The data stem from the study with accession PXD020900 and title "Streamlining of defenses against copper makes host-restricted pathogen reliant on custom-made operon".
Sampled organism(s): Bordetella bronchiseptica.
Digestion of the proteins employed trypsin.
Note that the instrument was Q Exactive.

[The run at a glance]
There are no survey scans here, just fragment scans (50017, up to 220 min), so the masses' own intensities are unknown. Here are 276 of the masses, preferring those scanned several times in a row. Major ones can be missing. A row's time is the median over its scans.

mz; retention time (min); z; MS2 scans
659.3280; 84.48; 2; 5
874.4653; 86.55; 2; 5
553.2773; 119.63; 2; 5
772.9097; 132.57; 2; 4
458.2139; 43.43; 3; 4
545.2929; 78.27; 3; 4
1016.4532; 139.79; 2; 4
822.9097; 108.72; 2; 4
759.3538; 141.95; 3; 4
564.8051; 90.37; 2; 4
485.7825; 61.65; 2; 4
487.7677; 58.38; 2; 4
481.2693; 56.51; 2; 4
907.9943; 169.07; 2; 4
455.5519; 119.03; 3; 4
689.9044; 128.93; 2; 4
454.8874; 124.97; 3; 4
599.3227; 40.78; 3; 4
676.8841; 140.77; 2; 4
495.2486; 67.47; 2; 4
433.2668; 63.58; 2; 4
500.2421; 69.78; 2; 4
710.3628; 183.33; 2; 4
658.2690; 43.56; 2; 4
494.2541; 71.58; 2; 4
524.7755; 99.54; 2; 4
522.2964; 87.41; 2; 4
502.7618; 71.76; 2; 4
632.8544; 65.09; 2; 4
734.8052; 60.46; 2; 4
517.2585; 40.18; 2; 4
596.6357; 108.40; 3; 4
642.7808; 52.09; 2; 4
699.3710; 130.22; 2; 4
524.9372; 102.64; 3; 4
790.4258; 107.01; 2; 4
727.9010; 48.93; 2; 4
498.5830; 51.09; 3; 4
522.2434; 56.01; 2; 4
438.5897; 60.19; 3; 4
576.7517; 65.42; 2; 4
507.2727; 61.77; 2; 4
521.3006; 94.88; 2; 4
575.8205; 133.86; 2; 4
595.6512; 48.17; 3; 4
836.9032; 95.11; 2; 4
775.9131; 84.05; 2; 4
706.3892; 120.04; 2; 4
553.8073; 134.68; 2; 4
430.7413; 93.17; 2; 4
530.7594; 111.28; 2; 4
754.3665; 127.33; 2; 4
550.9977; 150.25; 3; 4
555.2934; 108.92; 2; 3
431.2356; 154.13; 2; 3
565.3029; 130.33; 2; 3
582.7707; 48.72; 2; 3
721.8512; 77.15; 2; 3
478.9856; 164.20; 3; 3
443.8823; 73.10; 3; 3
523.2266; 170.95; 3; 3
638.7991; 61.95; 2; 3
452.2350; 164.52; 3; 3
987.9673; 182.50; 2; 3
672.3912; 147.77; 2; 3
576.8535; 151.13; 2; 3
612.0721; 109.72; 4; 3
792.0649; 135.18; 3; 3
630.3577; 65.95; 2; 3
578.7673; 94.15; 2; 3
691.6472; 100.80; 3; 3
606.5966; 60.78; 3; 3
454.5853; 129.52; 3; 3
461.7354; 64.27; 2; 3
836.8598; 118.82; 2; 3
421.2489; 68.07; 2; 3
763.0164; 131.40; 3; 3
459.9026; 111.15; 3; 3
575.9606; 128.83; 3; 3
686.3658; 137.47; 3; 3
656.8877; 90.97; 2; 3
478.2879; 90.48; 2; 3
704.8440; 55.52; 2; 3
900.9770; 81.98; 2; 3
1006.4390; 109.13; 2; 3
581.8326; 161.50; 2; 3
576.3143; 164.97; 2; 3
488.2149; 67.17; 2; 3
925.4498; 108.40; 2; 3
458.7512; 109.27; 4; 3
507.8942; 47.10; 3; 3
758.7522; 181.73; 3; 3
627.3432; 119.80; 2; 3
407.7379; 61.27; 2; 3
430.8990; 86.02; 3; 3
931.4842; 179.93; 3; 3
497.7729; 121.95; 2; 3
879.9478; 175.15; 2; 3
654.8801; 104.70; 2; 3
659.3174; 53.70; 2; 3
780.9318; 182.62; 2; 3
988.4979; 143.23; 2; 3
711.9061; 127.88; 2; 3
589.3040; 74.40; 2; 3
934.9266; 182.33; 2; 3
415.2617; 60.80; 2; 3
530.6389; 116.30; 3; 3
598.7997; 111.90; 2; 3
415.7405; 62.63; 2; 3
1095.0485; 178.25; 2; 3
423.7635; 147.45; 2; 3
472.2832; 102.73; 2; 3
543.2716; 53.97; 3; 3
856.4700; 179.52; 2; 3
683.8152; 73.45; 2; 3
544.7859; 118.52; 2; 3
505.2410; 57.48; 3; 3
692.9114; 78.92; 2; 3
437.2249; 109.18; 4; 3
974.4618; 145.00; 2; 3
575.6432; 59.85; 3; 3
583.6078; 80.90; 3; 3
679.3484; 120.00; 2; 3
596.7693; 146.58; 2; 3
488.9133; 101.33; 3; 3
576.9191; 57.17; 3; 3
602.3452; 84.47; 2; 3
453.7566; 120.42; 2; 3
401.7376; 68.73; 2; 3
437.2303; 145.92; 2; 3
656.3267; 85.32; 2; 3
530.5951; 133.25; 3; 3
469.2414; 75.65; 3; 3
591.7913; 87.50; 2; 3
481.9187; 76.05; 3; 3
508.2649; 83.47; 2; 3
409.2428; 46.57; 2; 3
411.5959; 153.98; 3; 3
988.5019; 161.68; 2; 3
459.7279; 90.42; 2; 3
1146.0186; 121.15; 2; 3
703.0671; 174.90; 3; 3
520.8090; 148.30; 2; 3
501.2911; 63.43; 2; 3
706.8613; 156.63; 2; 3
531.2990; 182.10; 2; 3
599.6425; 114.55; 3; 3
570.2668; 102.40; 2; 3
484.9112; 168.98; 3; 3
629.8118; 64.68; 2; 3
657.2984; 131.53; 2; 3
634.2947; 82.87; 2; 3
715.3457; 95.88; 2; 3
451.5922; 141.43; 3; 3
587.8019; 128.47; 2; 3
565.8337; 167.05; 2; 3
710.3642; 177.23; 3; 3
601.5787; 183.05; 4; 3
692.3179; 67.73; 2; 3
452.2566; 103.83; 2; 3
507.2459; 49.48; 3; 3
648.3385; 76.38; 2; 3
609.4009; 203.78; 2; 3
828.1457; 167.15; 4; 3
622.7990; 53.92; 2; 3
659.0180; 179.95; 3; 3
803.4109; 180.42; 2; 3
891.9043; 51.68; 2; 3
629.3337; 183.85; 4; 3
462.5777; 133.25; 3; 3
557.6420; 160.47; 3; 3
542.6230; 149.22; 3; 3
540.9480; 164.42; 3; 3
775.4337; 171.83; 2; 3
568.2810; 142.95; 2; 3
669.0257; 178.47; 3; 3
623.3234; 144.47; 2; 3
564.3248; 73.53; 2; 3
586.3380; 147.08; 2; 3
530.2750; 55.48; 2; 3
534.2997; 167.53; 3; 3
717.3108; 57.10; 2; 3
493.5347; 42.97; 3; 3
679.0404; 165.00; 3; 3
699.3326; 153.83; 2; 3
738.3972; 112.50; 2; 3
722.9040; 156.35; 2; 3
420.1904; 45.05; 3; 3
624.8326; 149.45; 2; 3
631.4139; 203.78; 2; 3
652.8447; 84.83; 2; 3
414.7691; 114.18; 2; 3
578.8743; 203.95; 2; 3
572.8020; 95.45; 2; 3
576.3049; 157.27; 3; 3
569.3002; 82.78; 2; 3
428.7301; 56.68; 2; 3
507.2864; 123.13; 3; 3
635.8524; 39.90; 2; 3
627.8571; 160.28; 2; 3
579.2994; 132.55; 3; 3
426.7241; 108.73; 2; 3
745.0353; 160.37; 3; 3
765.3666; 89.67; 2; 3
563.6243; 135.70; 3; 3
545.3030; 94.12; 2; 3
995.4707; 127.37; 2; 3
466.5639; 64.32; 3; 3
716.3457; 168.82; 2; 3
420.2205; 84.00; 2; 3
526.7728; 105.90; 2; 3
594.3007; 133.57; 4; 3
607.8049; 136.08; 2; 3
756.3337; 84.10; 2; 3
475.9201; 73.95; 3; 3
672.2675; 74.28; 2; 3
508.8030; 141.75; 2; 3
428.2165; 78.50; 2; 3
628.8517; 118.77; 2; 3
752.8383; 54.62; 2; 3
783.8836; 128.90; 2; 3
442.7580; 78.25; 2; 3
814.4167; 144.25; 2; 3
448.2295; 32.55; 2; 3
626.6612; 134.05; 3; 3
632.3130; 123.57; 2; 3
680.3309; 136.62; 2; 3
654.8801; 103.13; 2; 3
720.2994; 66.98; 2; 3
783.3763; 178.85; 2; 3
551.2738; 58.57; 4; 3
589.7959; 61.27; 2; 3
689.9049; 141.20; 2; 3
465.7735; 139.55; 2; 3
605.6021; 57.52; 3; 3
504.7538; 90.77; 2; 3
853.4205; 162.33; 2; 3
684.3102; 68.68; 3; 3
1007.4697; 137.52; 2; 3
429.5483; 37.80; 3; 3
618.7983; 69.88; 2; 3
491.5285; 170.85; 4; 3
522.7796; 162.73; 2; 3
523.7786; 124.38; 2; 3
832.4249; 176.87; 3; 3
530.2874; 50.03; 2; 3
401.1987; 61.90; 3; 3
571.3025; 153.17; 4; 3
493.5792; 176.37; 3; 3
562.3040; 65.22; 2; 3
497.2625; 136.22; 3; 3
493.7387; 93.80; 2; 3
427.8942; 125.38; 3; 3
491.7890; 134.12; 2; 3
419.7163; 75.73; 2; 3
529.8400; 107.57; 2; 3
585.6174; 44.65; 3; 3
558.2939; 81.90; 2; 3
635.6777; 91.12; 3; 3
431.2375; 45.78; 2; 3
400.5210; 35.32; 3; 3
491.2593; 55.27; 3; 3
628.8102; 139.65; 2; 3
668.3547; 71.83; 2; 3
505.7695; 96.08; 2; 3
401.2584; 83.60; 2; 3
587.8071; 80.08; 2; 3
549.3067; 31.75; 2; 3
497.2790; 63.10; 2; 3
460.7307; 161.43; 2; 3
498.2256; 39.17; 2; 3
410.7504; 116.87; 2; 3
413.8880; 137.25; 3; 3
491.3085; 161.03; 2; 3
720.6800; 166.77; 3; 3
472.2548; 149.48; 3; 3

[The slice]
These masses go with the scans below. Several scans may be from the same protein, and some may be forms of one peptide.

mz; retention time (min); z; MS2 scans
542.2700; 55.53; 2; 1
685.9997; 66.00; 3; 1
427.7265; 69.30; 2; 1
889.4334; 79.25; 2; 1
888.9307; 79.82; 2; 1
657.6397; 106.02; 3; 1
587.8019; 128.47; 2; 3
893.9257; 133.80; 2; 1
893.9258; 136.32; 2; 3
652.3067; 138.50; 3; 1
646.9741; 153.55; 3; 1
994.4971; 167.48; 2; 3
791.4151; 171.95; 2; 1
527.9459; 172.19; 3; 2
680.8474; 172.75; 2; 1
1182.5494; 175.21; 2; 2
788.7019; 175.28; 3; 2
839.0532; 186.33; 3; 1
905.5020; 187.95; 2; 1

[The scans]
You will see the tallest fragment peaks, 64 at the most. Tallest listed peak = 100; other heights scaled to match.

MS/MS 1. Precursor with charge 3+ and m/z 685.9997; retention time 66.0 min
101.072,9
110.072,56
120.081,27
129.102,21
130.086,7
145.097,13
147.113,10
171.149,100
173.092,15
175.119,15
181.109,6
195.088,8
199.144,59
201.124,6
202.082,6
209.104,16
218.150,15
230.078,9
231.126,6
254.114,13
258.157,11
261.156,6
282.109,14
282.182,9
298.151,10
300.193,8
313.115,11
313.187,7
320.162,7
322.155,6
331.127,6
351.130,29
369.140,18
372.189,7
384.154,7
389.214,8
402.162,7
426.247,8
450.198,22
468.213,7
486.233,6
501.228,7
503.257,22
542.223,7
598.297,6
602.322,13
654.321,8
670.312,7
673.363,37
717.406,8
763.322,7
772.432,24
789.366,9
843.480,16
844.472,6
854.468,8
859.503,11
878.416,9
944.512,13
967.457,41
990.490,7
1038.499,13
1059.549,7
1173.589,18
Explained peaks:
- 298.151: y3
- 426.247: y4
- 598.297: y6
- 967.457: y10
- 1038.499: y11
- 199.144: b2
- 300.193: b3
- 282.182: b3-H2O
- 171.149: a2
- 320.162: int(TAF)
- 542.223: int(PSGQGD)
- 101.072: imm(Q)
- 110.072: imm(H)
- 120.081: imm(F)
Possible identities:
#1 VVTAFSGNNQAPSGQGDKHAA (prob. 0.90)
Likely co-fragmented peptide: VVNDTAVAVNQGGK/2 at m/z 686.36, with y1 147.113, y3 261.156, b3 313.187, y4 389.214, y5 503.257, y6 602.322, y7 673.363, y8 772.432, y10 944.512, y11 1059.549, y12 1173.589

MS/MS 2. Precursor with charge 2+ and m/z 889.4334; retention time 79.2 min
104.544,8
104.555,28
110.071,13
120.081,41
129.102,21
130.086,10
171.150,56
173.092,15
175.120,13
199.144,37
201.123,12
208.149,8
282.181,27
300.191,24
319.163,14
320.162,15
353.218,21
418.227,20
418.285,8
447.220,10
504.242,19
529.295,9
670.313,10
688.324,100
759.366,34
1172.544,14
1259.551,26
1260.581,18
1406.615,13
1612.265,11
Explained peaks:
- 319.163: y3
- 447.220: y4
- 504.242: y5
- 688.324: y7
- 759.366: y8
- 1172.544: y12
- 1259.551: y13
- 1406.615: y14
- 199.144: b2
- 300.191: b3
- 129.102: y1-H2O
- 130.086: y1-NH3
- 670.313: y7-H2O
- 282.181: b3-H2O
- 353.218: b4-H2O
- 171.150: a2
- 173.092: int(TA)
- 201.123: int(VT)
- 320.162: int(TAF)
- 120.081: imm(F)
Possible identities:
#1 VVTAFSGNNQAPSGQGDK isolated at M+1 (prob. 0.99)

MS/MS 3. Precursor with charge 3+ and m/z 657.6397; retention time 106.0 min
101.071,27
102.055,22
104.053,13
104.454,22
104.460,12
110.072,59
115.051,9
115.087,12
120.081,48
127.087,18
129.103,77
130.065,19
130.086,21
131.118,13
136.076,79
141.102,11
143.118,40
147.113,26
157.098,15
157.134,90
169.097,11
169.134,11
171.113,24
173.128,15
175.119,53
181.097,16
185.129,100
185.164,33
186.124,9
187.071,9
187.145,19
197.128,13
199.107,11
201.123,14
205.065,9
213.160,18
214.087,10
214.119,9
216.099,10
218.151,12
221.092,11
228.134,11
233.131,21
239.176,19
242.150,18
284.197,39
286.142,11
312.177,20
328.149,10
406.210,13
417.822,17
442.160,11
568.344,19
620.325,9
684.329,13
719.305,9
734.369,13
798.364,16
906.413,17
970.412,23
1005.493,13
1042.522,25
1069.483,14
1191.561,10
Explained peaks:
- 175.119: y1
- 312.177: y2
- 684.329: y6
- 798.364: y7
- 970.412: y9
- 1069.483: y10
- 185.129: b2
- 284.197: b3
- 620.325: y6-CH4SO
- 734.369: y7-CH4SO
- 906.413: y9-CH4SO
- 157.134: a2
- 286.142: int(LGD)
- 102.055: imm(E)
- 104.053: imm(M)
- 110.072: imm(H)
Possible identities:
#1 ALVLGDM(ox)GEVGDNGPAM(ox)HR (prob. 0.90)

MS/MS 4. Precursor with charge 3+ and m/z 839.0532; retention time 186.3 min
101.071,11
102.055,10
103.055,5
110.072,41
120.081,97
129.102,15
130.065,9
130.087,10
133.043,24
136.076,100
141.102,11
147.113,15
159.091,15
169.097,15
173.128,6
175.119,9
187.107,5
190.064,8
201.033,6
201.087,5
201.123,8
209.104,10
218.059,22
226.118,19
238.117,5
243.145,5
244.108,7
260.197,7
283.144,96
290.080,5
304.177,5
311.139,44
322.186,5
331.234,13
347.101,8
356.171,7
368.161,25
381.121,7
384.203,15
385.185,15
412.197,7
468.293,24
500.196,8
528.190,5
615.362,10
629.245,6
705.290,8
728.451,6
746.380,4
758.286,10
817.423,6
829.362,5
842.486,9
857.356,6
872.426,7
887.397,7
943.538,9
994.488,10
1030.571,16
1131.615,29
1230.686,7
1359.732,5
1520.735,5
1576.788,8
Explained peaks:
- 147.113: y1
- 260.197: y2
- 331.234: y3
- 468.293: y4
- 615.362: y5
- 728.451: y6
- 842.486: y7
- 943.538: y8
- 1030.571: y9
- 1131.615: y10
- 1230.686: y11
- 1359.732: y12
- 1576.788: y14
- 994.488: y18++
- 311.139: b2
- 368.161: b3
- 528.190: b4
- 129.102: y1-H2O
- 130.087: y1-NH3
- 283.144: a2
- 500.196: a4
- 141.102: int(PA-CO)
- 169.097: int(PA)
- 173.128: int(VT-CO)
- 190.064: int(GC(cam)-CO)
- 201.123: int(VT)
- 209.104: int(HA)
- 218.059: int(GC(cam))
- 226.118: int(PAG)
- 244.108: int(GW)
- 290.080: int(C(cam)E)
- 322.186: int(HAL)
- 347.101: int(GC(cam)E)
- 356.171: int(FHA)
- 381.121: int(YGC(cam))
- 412.197: int(PAGW)
- 102.055: imm(E)
- 110.072: imm(H)
- 120.081: imm(F)
- 133.043: imm(C(cam))
- 136.076: imm(Y)
- 159.091: imm(W)
Possible identities:
#1 FYGC(cam)PAGWGC(cam)EVTSTNLFHALK (prob. 0.99)

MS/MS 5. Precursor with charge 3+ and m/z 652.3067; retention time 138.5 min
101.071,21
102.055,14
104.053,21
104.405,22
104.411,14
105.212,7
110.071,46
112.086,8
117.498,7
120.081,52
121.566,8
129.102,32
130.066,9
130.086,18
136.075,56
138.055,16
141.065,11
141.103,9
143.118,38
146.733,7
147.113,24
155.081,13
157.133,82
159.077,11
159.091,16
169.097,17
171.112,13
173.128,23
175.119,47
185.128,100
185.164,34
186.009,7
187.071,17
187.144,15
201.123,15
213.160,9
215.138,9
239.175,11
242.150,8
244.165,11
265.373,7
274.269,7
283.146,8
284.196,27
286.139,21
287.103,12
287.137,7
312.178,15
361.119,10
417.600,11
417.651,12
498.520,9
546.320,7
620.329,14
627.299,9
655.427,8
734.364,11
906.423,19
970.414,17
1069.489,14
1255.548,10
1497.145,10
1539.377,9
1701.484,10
Relative to scan 3, the neutral mass is about 16.00 Da lighter. Recurring here: scan 3's b2, b3, y1, y2, y9 and y10.
Explained peaks:
- 175.119: y1
- 312.178: y2
- 627.299: y5
- 970.414: y9
- 1069.489: y10
- 1255.548: y12
- 185.128: b2
- 284.196: b3
- 620.329: y6-CH4SO
- 734.364: y7-CH4SO
- 906.423: y9-CH4SO
- 157.133: a2
- 286.139: int(LGD)
- 361.119: int(GDMG)
- 102.055: imm(E)
- 104.053: imm(M)
- 110.071: imm(H)
- 112.086: imm(R-NH3)
Possible identities:
#1 ALVLGDMGEVGDNGPAM(ox)HR (prob. 0.90)

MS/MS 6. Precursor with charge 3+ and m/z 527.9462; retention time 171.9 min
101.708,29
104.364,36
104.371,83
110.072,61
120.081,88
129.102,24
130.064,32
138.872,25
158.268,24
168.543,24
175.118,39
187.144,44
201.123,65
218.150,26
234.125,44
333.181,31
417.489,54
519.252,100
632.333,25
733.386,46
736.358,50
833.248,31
Explained peaks:
- 175.118: y1
- 519.252: y5
- 632.333: y6
- 733.386: y7
- 736.358: b7
- 110.072: imm(H)
Possible identities:
#1 EHGIDALITLGEASR (prob. 0.90)

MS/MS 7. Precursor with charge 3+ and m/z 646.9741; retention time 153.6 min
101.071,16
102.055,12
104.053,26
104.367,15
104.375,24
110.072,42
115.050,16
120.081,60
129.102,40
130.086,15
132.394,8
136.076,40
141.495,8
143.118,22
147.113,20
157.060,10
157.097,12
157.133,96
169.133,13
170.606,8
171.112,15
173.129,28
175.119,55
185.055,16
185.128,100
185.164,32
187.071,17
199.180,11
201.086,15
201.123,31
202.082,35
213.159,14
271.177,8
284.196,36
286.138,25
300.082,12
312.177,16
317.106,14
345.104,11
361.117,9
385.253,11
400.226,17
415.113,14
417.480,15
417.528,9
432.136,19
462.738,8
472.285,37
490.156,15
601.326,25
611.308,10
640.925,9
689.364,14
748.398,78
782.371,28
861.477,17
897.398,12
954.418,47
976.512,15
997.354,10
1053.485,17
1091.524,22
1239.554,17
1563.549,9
Relative to scan 5, the neutral mass is about 16.00 Da lighter. The peaks in common include scan 5's b2, b3, y1 and y2. Moved by the same mass: that scan's y5 to 611.308, y9 to 954.418, y10 to 1053.485, y12 to 1239.554.
Explained peaks:
- 175.119: y1
- 312.177: y2
- 611.308: y5
- 782.371: y7
- 897.398: y8
- 954.418: y9
- 1053.485: y10
- 1239.554: y12
- 185.128: b2
- 284.196: b3
- 157.133: a2
- 286.138: int(LGD)
- 361.117: int(GDMG)
- 102.055: imm(E)
- 104.053: imm(M)
- 110.072: imm(H)
Possible identities:
#1 ALVLGDMGEVGDNGPAMHR (prob. 0.99)

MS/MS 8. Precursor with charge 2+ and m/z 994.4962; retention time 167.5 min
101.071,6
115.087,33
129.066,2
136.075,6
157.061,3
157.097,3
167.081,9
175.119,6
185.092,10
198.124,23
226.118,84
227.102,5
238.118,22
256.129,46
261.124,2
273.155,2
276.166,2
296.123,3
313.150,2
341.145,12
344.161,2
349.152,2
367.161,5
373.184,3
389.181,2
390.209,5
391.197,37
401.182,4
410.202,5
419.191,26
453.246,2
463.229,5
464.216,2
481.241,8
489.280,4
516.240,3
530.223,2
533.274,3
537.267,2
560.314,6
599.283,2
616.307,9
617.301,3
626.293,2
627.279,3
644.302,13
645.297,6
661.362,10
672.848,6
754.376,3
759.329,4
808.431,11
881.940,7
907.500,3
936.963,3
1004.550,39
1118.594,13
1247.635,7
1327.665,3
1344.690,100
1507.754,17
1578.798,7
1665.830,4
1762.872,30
Explained peaks:
- 175.119: y1
- 276.166: y2
- 390.209: y3
- 489.280: y4
- 560.314: y5
- 661.362: y6
- 808.431: y7
- 907.500: y8
- 1004.550: y9
- 1118.594: y10
- 1247.635: y11
- 1344.690: y12
- 672.848: y12++
- 1507.754: y13
- 754.376: y13++
- 1578.798: y14
- 1665.830: y15
- 1762.872: y16
- 881.940: y16++
- 226.118: b2
- 410.202: b4
- 481.241: b5
- 644.302: b6
- 373.184: y3-NH3
- 1327.665: y12-NH3
- 936.963: y17-H2O++
- 463.229: b5-H2O
- 464.216: b5-NH3
- 626.293: b6-H2O
- 627.279: b6-NH3
- 198.124: a2
- 453.246: a5
- 616.307: a6
- 157.097: int(PS-CO)
- 167.081: int(PS-H2O)
- 185.092: int(PS)
- 227.102: int(PE)
- 238.118: int(PSA-H2O)
- 256.129: int(PSA)
- 261.124: int(YP)
- 313.150: int(QPS)
- 341.145: int(PEN)
- 419.191: int(PSAY)
- 537.267: int(PENPV)
- 101.071: imm(Q)
- 136.075: imm(Y)
Possible identities:
#1 PQPSAYPENPVFTAVNTR (prob. 0.99)

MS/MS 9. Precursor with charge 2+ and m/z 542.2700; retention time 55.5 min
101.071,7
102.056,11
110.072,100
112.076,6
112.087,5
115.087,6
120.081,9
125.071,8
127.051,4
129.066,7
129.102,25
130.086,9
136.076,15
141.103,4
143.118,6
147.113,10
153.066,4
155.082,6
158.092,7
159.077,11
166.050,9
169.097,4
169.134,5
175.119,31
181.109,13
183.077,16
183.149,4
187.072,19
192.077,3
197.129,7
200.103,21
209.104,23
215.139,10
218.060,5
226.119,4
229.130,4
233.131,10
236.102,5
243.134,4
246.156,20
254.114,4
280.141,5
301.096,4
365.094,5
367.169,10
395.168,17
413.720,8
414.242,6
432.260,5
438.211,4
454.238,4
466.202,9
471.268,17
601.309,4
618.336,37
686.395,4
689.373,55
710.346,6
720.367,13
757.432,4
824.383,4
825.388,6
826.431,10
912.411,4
Explained peaks:
- 175.119: y1
- 246.156: y2
- 414.242: y4
- 471.268: y5
- 618.336: y6
- 689.373: y7
- 826.431: y8
- 413.720: y8++
- 187.072: b2
- 395.168: b4
- 466.202: b5
- 158.092: y1-NH3
- 229.130: y2-NH3
- 454.238: y5-NH3
- 601.309: y6-NH3
- 159.077: a2
- 367.169: a4
- 438.211: a5
- 141.103: int(PA-CO)
- 155.082: int(GP)
- 169.097: int(PA)
- 181.109: int(AH-CO)
- 209.104: int(AH)
- 226.119: int(GPA)
- 280.141: int(AAH)
- 110.072: imm(H)
- 112.087: imm(R-NH3)
- 120.081: imm(F)
Possible identities:
#1 DAAHAFGPAAR (prob. 0.99)

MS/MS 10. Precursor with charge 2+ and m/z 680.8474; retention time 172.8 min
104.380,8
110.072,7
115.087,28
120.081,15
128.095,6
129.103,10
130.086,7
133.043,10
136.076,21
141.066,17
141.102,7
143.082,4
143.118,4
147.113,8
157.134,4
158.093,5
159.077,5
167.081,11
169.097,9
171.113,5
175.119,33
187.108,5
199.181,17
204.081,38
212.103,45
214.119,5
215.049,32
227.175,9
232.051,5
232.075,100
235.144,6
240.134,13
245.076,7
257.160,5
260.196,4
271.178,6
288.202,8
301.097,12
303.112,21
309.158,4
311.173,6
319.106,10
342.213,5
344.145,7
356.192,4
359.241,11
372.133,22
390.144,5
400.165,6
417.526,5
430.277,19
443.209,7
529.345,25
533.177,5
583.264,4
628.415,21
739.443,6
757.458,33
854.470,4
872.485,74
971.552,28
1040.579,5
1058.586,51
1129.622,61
Explained peaks:
- 175.119: y1
- 288.202: y2
- 359.241: y3
- 430.277: y4
- 529.345: y5
- 628.415: y6
- 757.458: y7
- 872.485: y8
- 971.552: y9
- 1058.586: y10
- 1129.622: y11
- 232.075: b2
- 303.112: b3
- 390.144: b4
- 158.093: y1-NH3
- 271.178: y2-NH3
- 342.213: y3-NH3
- 739.443: y7-H2O
- 854.470: y8-H2O
- 1040.579: y10-H2O
- 372.133: b4-H2O
- 204.081: a2
- 115.087: int(AA-CO)
- 141.066: int(AS-H2O)
- 143.082: int(AA)
- 143.118: int(VA-CO)
- 159.077: int(AS)
- 169.097: int(SV-H2O)
- 171.113: int(VA)
- 187.108: int(SV)
- 245.076: int(DE)
- 301.097: int(C(cam)AS-H2O)
- 319.106: int(C(cam)AS)
- 344.145: int(VDE)
- 133.043: imm(C(cam))
Possible identities:
#1 AC(cam)ASVDEVVAALR (prob. 0.99)

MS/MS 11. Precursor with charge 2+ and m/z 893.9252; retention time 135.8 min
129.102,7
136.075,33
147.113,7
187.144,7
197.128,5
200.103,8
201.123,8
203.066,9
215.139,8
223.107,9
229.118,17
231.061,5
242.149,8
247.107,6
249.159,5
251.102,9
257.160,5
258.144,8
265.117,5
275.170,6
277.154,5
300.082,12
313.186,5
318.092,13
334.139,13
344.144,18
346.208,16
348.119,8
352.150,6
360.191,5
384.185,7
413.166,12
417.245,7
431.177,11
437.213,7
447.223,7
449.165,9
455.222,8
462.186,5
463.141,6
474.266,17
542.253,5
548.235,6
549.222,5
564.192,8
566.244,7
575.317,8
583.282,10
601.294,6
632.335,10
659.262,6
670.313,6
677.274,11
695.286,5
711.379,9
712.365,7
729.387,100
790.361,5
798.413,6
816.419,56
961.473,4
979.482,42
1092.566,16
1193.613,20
Explained peaks:
- 147.113: y1
- 275.170: y2
- 346.208: y3
- 417.245: y4
- 474.266: y5
- 575.317: y6
- 632.335: y7
- 729.387: y8
- 816.419: y9
- 979.482: y10
- 1092.566: y11
- 1193.613: y12
- 229.118: b2
- 344.144: b3
- 431.177: b4
- 695.286: b6
- 129.102: y1-H2O
- 257.160: y2-H2O
- 258.144: y2-NH3
- 711.379: y8-H2O
- 712.365: y8-NH3
- 798.413: y9-H2O
- 961.473: y10-H2O
- 413.166: b4-H2O
- 677.274: b6-H2O
- 790.361: b7-H2O
- 201.123: a2
- 187.144: int(TL-CO)
- 197.128: int(TL-H2O)
- 200.103: int(AQ)
- 203.066: int(DS)
- 215.139: int(TL)
- 223.107: int(SY-CO)
- 231.061: int(DD)
- 247.107: int(YT-H2O)
- 249.159: int(LY-CO)
- 251.102: int(SY)
- 265.117: int(YT)
- 277.154: int(LY)
- 300.082: int(DDS-H2O)
- 318.092: int(DDS)
- 334.139: int(SYT-H2O)
- 352.150: int(SYT)
- 384.185: int(PGTGA)
- 455.222: int(PGTGAA)
- 136.075: imm(Y)
Possible identities:
#1 LDDSYTLYSPGTGAAQK (prob. 0.99)

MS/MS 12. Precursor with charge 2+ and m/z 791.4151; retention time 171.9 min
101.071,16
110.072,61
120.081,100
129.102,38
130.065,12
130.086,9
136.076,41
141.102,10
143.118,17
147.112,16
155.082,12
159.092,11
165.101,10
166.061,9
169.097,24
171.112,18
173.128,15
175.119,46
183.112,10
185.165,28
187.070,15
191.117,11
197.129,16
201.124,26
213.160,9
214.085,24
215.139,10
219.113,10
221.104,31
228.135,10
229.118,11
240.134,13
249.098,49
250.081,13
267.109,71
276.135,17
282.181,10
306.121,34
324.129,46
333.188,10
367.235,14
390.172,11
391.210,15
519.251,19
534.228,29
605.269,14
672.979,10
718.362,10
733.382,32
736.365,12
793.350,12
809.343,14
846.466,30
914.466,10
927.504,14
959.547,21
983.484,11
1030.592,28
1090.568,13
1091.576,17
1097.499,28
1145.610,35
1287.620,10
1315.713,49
Same neutral mass as scan 6, in a different charge state and at about the same time. Recurring here: scan 6's b7, y1, y5 and y7.
Explained peaks:
- 175.119: y1
- 333.188: y3
- 519.251: y5
- 733.382: y7
- 846.466: y8
- 959.547: y9
- 1030.592: y10
- 1145.610: y11
- 1315.713: y13
- 267.109: b2
- 324.129: b3
- 736.365: b7
- 249.098: b2-H2O
- 306.121: b3-H2O
- 534.228: b5-H2O
- 605.269: b6-H2O
- 143.118: int(GI-CO)
- 171.112: int(GI)
- 187.070: int(DA)
- 197.129: int(IT-H2O)
- 201.124: int(ID-CO)
- 215.139: int(IT)
- 229.118: int(ID)
- 110.072: imm(H)
Possible identities:
#1 EHGIDALITLGEASR (prob. 0.99)

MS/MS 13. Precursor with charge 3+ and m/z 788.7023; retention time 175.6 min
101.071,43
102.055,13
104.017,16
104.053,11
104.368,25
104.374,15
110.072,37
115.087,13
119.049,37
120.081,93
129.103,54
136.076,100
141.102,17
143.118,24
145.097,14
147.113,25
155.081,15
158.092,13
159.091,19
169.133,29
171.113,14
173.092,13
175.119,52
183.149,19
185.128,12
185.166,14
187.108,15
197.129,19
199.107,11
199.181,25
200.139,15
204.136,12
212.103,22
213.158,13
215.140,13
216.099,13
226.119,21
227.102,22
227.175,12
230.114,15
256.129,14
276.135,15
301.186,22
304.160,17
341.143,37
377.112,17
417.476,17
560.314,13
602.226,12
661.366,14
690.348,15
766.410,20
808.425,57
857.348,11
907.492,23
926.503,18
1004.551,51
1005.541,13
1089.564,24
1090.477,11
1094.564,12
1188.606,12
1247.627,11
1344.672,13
Explained peaks: -
Possible identities: none found

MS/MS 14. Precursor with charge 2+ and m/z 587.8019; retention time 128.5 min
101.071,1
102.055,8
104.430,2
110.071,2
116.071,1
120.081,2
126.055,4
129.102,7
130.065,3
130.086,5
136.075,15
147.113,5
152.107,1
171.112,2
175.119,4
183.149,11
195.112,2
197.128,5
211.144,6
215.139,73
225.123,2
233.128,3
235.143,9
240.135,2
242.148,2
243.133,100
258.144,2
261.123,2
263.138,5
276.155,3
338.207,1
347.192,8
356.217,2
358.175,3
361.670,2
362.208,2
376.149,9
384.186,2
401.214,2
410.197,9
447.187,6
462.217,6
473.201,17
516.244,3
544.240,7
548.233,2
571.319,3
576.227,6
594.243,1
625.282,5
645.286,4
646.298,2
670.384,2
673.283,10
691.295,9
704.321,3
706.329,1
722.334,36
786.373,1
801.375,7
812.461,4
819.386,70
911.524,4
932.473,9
Explained peaks:
- 147.113: y1
- 276.155: y2
- 347.192: y3
- 462.217: y4
- 625.282: y5
- 722.334: y6
- 361.670: y6++
- 819.386: y7
- 410.197: y7++
- 932.473: y8
- 243.133: b2
- 356.217: b3
- 129.102: y1-H2O
- 130.086: y1-NH3
- 258.144: y2-H2O
- 704.321: y6-H2O
- 801.375: y7-H2O
- 225.123: b2-H2O
- 338.207: b3-H2O
- 215.139: a2
- 183.149: int(LP-CO)
- 195.112: int(PP)
- 211.144: int(LP)
- 233.128: int(PY-CO)
- 261.123: int(PY)
- 358.175: int(PPY)
- 376.149: int(PYD)
- 447.187: int(PYDA)
- 473.201: int(PPYD)
- 544.240: int(PPYDA)
- 576.227: int(PYDAE)
- 673.283: int(PPYDAE)
- 102.055: imm(E)
- 136.075: imm(Y)
Possible identities:
#1 LELPPYDAEK (prob. 0.99)

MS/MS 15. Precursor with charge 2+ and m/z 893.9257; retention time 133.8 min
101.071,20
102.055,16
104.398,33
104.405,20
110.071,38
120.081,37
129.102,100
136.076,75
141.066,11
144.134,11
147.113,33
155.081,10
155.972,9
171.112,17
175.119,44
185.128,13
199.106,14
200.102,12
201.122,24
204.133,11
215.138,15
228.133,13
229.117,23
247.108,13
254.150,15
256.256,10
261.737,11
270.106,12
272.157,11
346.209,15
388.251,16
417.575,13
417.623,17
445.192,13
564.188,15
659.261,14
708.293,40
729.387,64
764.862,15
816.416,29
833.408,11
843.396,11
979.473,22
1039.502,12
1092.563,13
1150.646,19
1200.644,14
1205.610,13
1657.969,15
Same precursor as scan 11, but 2 min earlier. Shared peaks include that scan's b2, y1, y3, y8, y9, y10 and y11.
Explained peaks:
- 147.113: y1
- 346.209: y3
- 729.387: y8
- 816.416: y9
- 979.473: y10
- 1092.563: y11
- 229.117: b2
- 129.102: y1-H2O
- 201.122: a2
- 200.102: int(GAA)
- 101.071: imm(Q)
- 136.076: imm(Y)
Possible identities:
#1 LDDSYTLYSPGTGAAQK (prob. 0.90)

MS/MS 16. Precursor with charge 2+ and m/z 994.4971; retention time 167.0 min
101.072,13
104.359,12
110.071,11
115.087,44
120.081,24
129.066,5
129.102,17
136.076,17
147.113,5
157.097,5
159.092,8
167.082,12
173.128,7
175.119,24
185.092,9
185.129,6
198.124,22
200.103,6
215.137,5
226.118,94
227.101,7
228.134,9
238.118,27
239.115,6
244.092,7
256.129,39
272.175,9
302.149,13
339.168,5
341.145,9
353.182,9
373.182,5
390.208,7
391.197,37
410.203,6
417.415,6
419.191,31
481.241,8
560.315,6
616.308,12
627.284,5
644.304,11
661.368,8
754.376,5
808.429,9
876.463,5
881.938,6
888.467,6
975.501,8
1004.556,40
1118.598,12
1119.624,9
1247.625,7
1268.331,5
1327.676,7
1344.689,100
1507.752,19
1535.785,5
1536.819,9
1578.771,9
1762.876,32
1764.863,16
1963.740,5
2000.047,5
Same precursor as scan 8. Recurring here: that scan's y9, y10, y11, y12, y13, y13++, y16 and y16++.
Explained peaks:
- 175.119: y1
- 390.208: y3
- 560.315: y5
- 661.368: y6
- 808.429: y7
- 1004.556: y9
- 1118.598: y10
- 1247.625: y11
- 1344.689: y12
- 1507.752: y13
- 754.376: y13++
- 1762.876: y16
- 881.938: y16++
- 226.118: b2
- 410.203: b4
- 481.241: b5
- 644.304: b6
- 373.182: y3-NH3
- 1327.676: y12-NH3
- 627.284: b6-NH3
- 198.124: a2
- 616.308: a6
- 157.097: int(PS-CO)
- 167.082: int(PS-H2O)
- 185.092: int(PS)
- 227.101: int(PE)
- 238.118: int(PSA-H2O)
- 244.092: int(EN)
- 256.129: int(PSA)
- 341.145: int(PEN)
- 419.191: int(PSAY)
- 101.072: imm(Q)
- 120.081: imm(F)
- 136.076: imm(Y)
Possible identities:
#1 PQPSAYPENPVFTAVNTR (prob. 0.99)

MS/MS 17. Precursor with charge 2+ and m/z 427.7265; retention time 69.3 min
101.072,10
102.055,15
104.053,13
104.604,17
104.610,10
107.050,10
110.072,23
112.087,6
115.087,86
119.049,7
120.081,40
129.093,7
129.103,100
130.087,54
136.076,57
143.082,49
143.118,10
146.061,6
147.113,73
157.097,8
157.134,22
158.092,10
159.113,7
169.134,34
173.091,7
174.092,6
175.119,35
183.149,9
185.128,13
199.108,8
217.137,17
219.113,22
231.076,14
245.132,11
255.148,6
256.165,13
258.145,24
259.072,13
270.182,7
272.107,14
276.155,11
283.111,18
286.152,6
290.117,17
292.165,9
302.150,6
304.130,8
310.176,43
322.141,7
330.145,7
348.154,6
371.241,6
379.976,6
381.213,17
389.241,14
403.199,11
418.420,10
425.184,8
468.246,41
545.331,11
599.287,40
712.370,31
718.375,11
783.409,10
Explained peaks:
- 147.113: y1
- 310.176: y2
- 381.213: y3
- 468.246: y4
- 599.287: y5
- 712.370: y6
- 783.409: y7
- 143.082: b2
- 256.165: b3
- 129.103: y1-H2O
- 130.087: y1-NH3
- 292.165: y2-H2O
- 115.087: a2
- 157.134: int(AL-CO)
- 185.128: int(AL)
- 217.137: int(LM-CO)
- 245.132: int(LM)
- 272.107: int(MSA-H2O)
- 290.117: int(MSA)
- 304.130: int(SAY-H2O)
- 322.141: int(SAY)
- 403.199: int(ALMS)
- 104.053: imm(M)
- 136.076: imm(Y)
Possible identities:
#1 AALMSAYK (prob. 0.85)
#2 AAIMSAYK (prob. 0.10)

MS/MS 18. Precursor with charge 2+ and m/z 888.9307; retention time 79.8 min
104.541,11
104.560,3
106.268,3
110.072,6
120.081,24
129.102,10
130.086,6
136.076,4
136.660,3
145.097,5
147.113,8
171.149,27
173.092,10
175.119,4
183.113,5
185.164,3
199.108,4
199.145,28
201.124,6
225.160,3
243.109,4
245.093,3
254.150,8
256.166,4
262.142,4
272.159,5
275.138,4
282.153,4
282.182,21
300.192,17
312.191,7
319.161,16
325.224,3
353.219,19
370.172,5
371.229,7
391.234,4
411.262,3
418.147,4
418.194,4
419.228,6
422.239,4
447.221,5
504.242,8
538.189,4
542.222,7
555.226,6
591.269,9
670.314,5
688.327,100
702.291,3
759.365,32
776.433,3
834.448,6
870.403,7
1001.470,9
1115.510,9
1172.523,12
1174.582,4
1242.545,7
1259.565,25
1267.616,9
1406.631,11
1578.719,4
Compared with scan 1, this peptide measures about 279.13 Da lighter. Recurring here: that scan's b2 and b3. Shifted by that mass: scan 1's y4 to 147.113 (y1 here), y6 to 319.161 (y3 here), y10 to 688.327 (y7 here), y11 to 759.365 (y8 here).
Explained peaks:
- 147.113: y1
- 262.142: y2
- 319.161: y3
- 447.221: y4
- 504.242: y5
- 591.269: y6
- 688.327: y7
- 759.365: y8
- 1001.470: y10
- 1115.510: y11
- 1172.523: y12
- 1259.565: y13
- 1406.631: y14
- 1578.719: y16
- 199.145: b2
- 300.192: b3
- 371.229: b4
- 129.102: y1-H2O
- 130.086: y1-NH3
- 670.314: y7-H2O
- 870.403: y9-NH3
- 1242.545: y13-NH3
- 282.182: b3-H2O
- 353.219: b4-H2O
- 171.149: a2
- 145.097: int(TA-CO)
- 173.092: int(TA)
- 183.113: int(VT-H2O)
- 201.124: int(VT)
- 243.109: int(NQ)
- 254.150: int(VTA-H2O)
- 272.159: int(VTA)
- 370.172: int(PSGQ)
- 419.228: int(VTAF)
- 542.222: int(PSGQGD)
- 120.081: imm(F)
Possible identities:
#1 VVTAFSGNNQAPSGQGDK (prob. 0.99)

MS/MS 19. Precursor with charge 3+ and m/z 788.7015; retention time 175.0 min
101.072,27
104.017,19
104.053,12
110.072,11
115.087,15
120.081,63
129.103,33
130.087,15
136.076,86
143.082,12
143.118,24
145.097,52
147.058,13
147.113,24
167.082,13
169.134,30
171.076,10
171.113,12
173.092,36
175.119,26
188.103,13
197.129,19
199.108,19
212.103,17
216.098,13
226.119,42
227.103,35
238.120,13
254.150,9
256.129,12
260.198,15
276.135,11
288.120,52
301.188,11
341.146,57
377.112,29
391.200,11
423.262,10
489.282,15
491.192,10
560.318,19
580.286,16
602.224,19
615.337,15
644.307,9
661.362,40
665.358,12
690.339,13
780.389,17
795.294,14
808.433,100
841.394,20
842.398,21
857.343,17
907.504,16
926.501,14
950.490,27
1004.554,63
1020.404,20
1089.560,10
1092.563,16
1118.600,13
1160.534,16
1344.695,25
Against scan 16, the neutral mass is about 376.10 Da heavier. The peaks in common include that scan's y1, y5, y6, y7, y9, y10 and y12. Shifted by that mass: that scan's b2 to 602.224 (b5 here), b5 to 857.343 (b8 here), b6 to 1020.404 (b9 here).
Explained peaks:
- 175.119: y1
- 489.282: y4
- 560.318: y5
- 661.362: y6
- 808.433: y7
- 907.504: y8
- 1004.554: y9
- 1118.600: y10
- 1344.695: y12
- 377.112: b3
- 602.224: b5
- 857.343: b8
- 1020.404: b9
- 147.058: a1
- 238.120: int(PSA-H2O)
- 256.129: int(PSA)
- 341.146: int(DPQ)
- 644.307: int(PQPSAY)
- 101.072: imm(Q)
- 120.081: imm(F)
- 136.076: imm(Y)
Possible identities:
#1 C(pam)SDPQPSAYPENPVFTAVNTR (prob. 0.70)

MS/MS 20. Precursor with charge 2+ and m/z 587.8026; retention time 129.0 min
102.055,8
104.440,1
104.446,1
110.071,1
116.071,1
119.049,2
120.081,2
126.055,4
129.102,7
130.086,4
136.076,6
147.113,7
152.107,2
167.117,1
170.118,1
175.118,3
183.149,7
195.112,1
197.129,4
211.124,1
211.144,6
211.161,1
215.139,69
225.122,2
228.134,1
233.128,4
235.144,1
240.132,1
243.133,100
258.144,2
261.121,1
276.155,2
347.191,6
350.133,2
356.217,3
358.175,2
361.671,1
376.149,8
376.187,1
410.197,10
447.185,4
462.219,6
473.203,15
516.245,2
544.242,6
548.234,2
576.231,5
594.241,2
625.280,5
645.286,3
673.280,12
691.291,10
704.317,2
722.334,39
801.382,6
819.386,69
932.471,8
Same precursor as scan 14. Recurring here: scan 14's y3, y4, y5, y6, y6++, y7, y7++ and y8.
Explained peaks:
- 147.113: y1
- 276.155: y2
- 347.191: y3
- 462.219: y4
- 625.280: y5
- 722.334: y6
- 361.671: y6++
- 819.386: y7
- 410.197: y7++
- 932.471: y8
- 243.133: b2
- 356.217: b3
- 129.102: y1-H2O
- 130.086: y1-NH3
- 258.144: y2-H2O
- 704.317: y6-H2O
- 801.382: y7-H2O
- 225.122: b2-H2O
- 215.139: a2
- 167.117: int(PP-CO)
- 183.149: int(LP-CO)
- 195.112: int(PP)
- 211.144: int(LP)
- 233.128: int(PY-CO)
- 261.121: int(PY)
- 350.133: int(YDA)
- 358.175: int(PPY)
- 376.149: int(PYD)
- 447.185: int(PYDA)
- 473.203: int(PPYD)
- 544.242: int(PPYDA)
- 576.231: int(PYDAE)
- 673.280: int(PPYDAE)
- 102.055: imm(E)
- 136.076: imm(Y)
Possible identities:
#1 LELPPYDAEK (prob. 0.99)

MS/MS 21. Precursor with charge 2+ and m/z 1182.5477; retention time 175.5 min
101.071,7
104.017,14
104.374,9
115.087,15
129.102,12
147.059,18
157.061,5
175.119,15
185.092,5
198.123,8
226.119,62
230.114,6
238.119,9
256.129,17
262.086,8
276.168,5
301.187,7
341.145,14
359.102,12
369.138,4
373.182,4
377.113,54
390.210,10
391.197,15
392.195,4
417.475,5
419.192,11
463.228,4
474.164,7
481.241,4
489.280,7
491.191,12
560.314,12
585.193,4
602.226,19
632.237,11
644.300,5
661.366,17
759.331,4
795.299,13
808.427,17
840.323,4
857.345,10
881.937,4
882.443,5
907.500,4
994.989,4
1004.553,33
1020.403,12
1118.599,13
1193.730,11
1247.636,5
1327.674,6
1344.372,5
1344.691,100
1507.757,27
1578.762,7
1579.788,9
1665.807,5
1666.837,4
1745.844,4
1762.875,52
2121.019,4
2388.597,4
Compared with scan 16, this peptide measures about 376.10 Da heavier. Shared peaks include that scan's y7, y9, y10, y11, y12, y13, y16 and y16++. Moved by the same mass: that scan's b2 to 602.226 (b5 here), b5 to 857.345 (b8 here), b6 to 1020.403 (b9 here).
Explained peaks:
- 175.119: y1
- 276.168: y2
- 390.210: y3
- 489.280: y4
- 560.314: y5
- 661.366: y6
- 808.427: y7
- 907.500: y8
- 1004.553: y9
- 1118.599: y10
- 1247.636: y11
- 1344.691: y12
- 1507.757: y13
- 1665.807: y15
- 1762.875: y16
- 881.937: y16++
- 262.086: b2
- 377.113: b3
- 474.164: b4
- 602.226: b5
- 857.345: b8
- 1020.403: b9
- 373.182: y3-NH3
- 1327.674: y12-NH3
- 1745.844: y16-NH3
- 359.102: b3-H2O
- 585.193: b5-NH3
- 840.323: b8-NH3
- 147.059: a1
- 185.092: int(PS)
- 198.123: int(PQ-CO)
- 226.119: int(PQ)
- 238.119: int(PSA-H2O)
- 256.129: int(PSA)
- 341.145: int(DPQ)
- 419.192: int(PSAY)
- 481.241: int(PQPSA)
- 644.300: int(PQPSAY)
- 101.071: imm(Q)
- 882.443: y16++ isotope
Possible identities:
#1 C(pam)SDPQPSAYPENPVFTAVNTR (prob. 0.70)

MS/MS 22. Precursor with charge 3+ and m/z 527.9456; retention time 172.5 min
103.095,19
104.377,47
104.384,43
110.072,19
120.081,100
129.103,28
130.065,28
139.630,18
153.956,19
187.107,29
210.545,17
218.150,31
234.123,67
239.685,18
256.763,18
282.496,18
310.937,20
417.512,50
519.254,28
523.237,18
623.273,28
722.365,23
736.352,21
Explained peaks:
- 519.254: y5
- 623.273: b6
- 736.352: b7
- 110.072: imm(H)
Possible identities:
#1 EHGIDALITLGEASR (prob. 0.60)

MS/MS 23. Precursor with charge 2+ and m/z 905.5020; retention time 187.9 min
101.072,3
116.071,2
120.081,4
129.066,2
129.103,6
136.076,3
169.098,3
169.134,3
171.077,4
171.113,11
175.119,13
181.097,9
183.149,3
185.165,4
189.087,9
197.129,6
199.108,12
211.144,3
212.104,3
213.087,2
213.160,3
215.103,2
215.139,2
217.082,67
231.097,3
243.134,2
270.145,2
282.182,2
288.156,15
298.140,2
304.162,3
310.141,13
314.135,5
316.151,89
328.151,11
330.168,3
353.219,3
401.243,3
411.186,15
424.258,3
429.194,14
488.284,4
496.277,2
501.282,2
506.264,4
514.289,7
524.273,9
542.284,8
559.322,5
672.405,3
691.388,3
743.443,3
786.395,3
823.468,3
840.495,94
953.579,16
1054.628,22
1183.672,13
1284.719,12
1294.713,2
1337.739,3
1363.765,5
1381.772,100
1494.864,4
Explained peaks:
- 175.119: y1
- 304.162: y2
- 488.284: y4
- 559.322: y5
- 672.405: y6
- 743.443: y7
- 840.495: y8
- 953.579: y9
- 1054.628: y10
- 1183.672: y11
- 1284.719: y12
- 1381.772: y13
- 691.388: y13++
- 1494.864: y14
- 217.082: b2
- 316.151: b3
- 823.468: y8-NH3
- 1363.765: y13-H2O
- 298.140: b3-H2O
- 189.087: a2
- 288.156: a3
- 169.098: int(PA)
- 171.113: int(PT-CO)
- 181.097: int(PT-H2O)
- 183.149: int(LP-CO)
- 185.165: int(VL-CO)
- 197.129: int(TL-H2O)
- 199.108: int(PT)
- 211.144: int(LP)
- 213.087: int(TE-H2O)
- 213.160: int(VL)
- 215.103: int(DV)
- 215.139: int(TL)
- 231.097: int(TE)
- 243.134: int(LE)
- 282.182: int(LPA)
- 310.141: int(PTE-H2O)
- 328.151: int(PTE)
- 353.219: int(PALA)
- 424.258: int(PALAA)
- 542.284: int(PTETL)
Possible identities:
#1 TDVLPTETLPALAALER (prob. 0.99)

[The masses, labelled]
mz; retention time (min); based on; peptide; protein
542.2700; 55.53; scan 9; DAAHAFGPAAR; murE
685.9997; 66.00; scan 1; VVTAFSGNNQAPSGQGDKHAA; murE
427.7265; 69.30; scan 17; AALMSAYK; Periplasmic substrate-binding protein (A0A0H3LV69)
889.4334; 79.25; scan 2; VVTAFSGNNQAPSGQGDK isolated at M+1; murE
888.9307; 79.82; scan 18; VVTAFSGNNQAPSGQGDK; murE
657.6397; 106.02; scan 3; ALVLGDM(ox)GEVGDNGPAM(ox)HR; murE
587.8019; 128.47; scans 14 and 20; LELPPYDAEK; Periplasmic substrate-binding protein (A0A0H3LV69)
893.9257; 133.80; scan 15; LDDSYTLYSPGTGAAQK; Periplasmic substrate-binding protein (A0A0H3LV69)
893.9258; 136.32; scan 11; LDDSYTLYSPGTGAAQK; Periplasmic substrate-binding protein (A0A0H3LV69)
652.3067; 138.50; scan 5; ALVLGDMGEVGDNGPAM(ox)HR; murE
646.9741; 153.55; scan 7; ALVLGDMGEVGDNGPAMHR; murE
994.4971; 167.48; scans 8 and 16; PQPSAYPENPVFTAVNTR; Periplasmic substrate-binding protein (A0A0H3LV69)
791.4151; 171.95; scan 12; EHGIDALITLGEASR; murE
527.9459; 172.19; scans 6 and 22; EHGIDALITLGEASR; murE
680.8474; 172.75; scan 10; AC(cam)ASVDEVVAALR; murE
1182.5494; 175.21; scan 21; C(pam)SDPQPSAYPENPVFTAVNTR (uncertain); Periplasmic substrate-binding protein (A0A0H3LV69), if the peptide is right
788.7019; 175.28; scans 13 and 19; C(pam)SDPQPSAYPENPVFTAVNTR (uncertain); Periplasmic substrate-binding protein (A0A0H3LV69), if the peptide is right
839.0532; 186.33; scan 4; FYGC(cam)PAGWGC(cam)EVTSTNLFHALK; Periplasmic substrate-binding protein (A0A0H3LV69)
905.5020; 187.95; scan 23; TDVLPTETLPALAALER; Periplasmic substrate-binding protein (A0A0H3LV69)

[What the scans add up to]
- Scans 1, 2, 3, 5, 6, 7, 9, 10, 12 and 18: 6 peptides of Multifunctional fusion protein (murE, A0ABR4R9Y4). These scans cover residues 841-859, 867-905 and 925-945 of its 945 residues. Scan 22 may belong here too.
- Scans 4, 8, 11, 14, 15, 16, 17, 20 and 23: 6 peptides of Periplasmic substrate-binding protein (BB3368, A0A0H3LV69). These scans cover residues 65-81, 158-204, 228-237 and 249-266 of its 333 residues. Scans 19 and 21 may belong here too.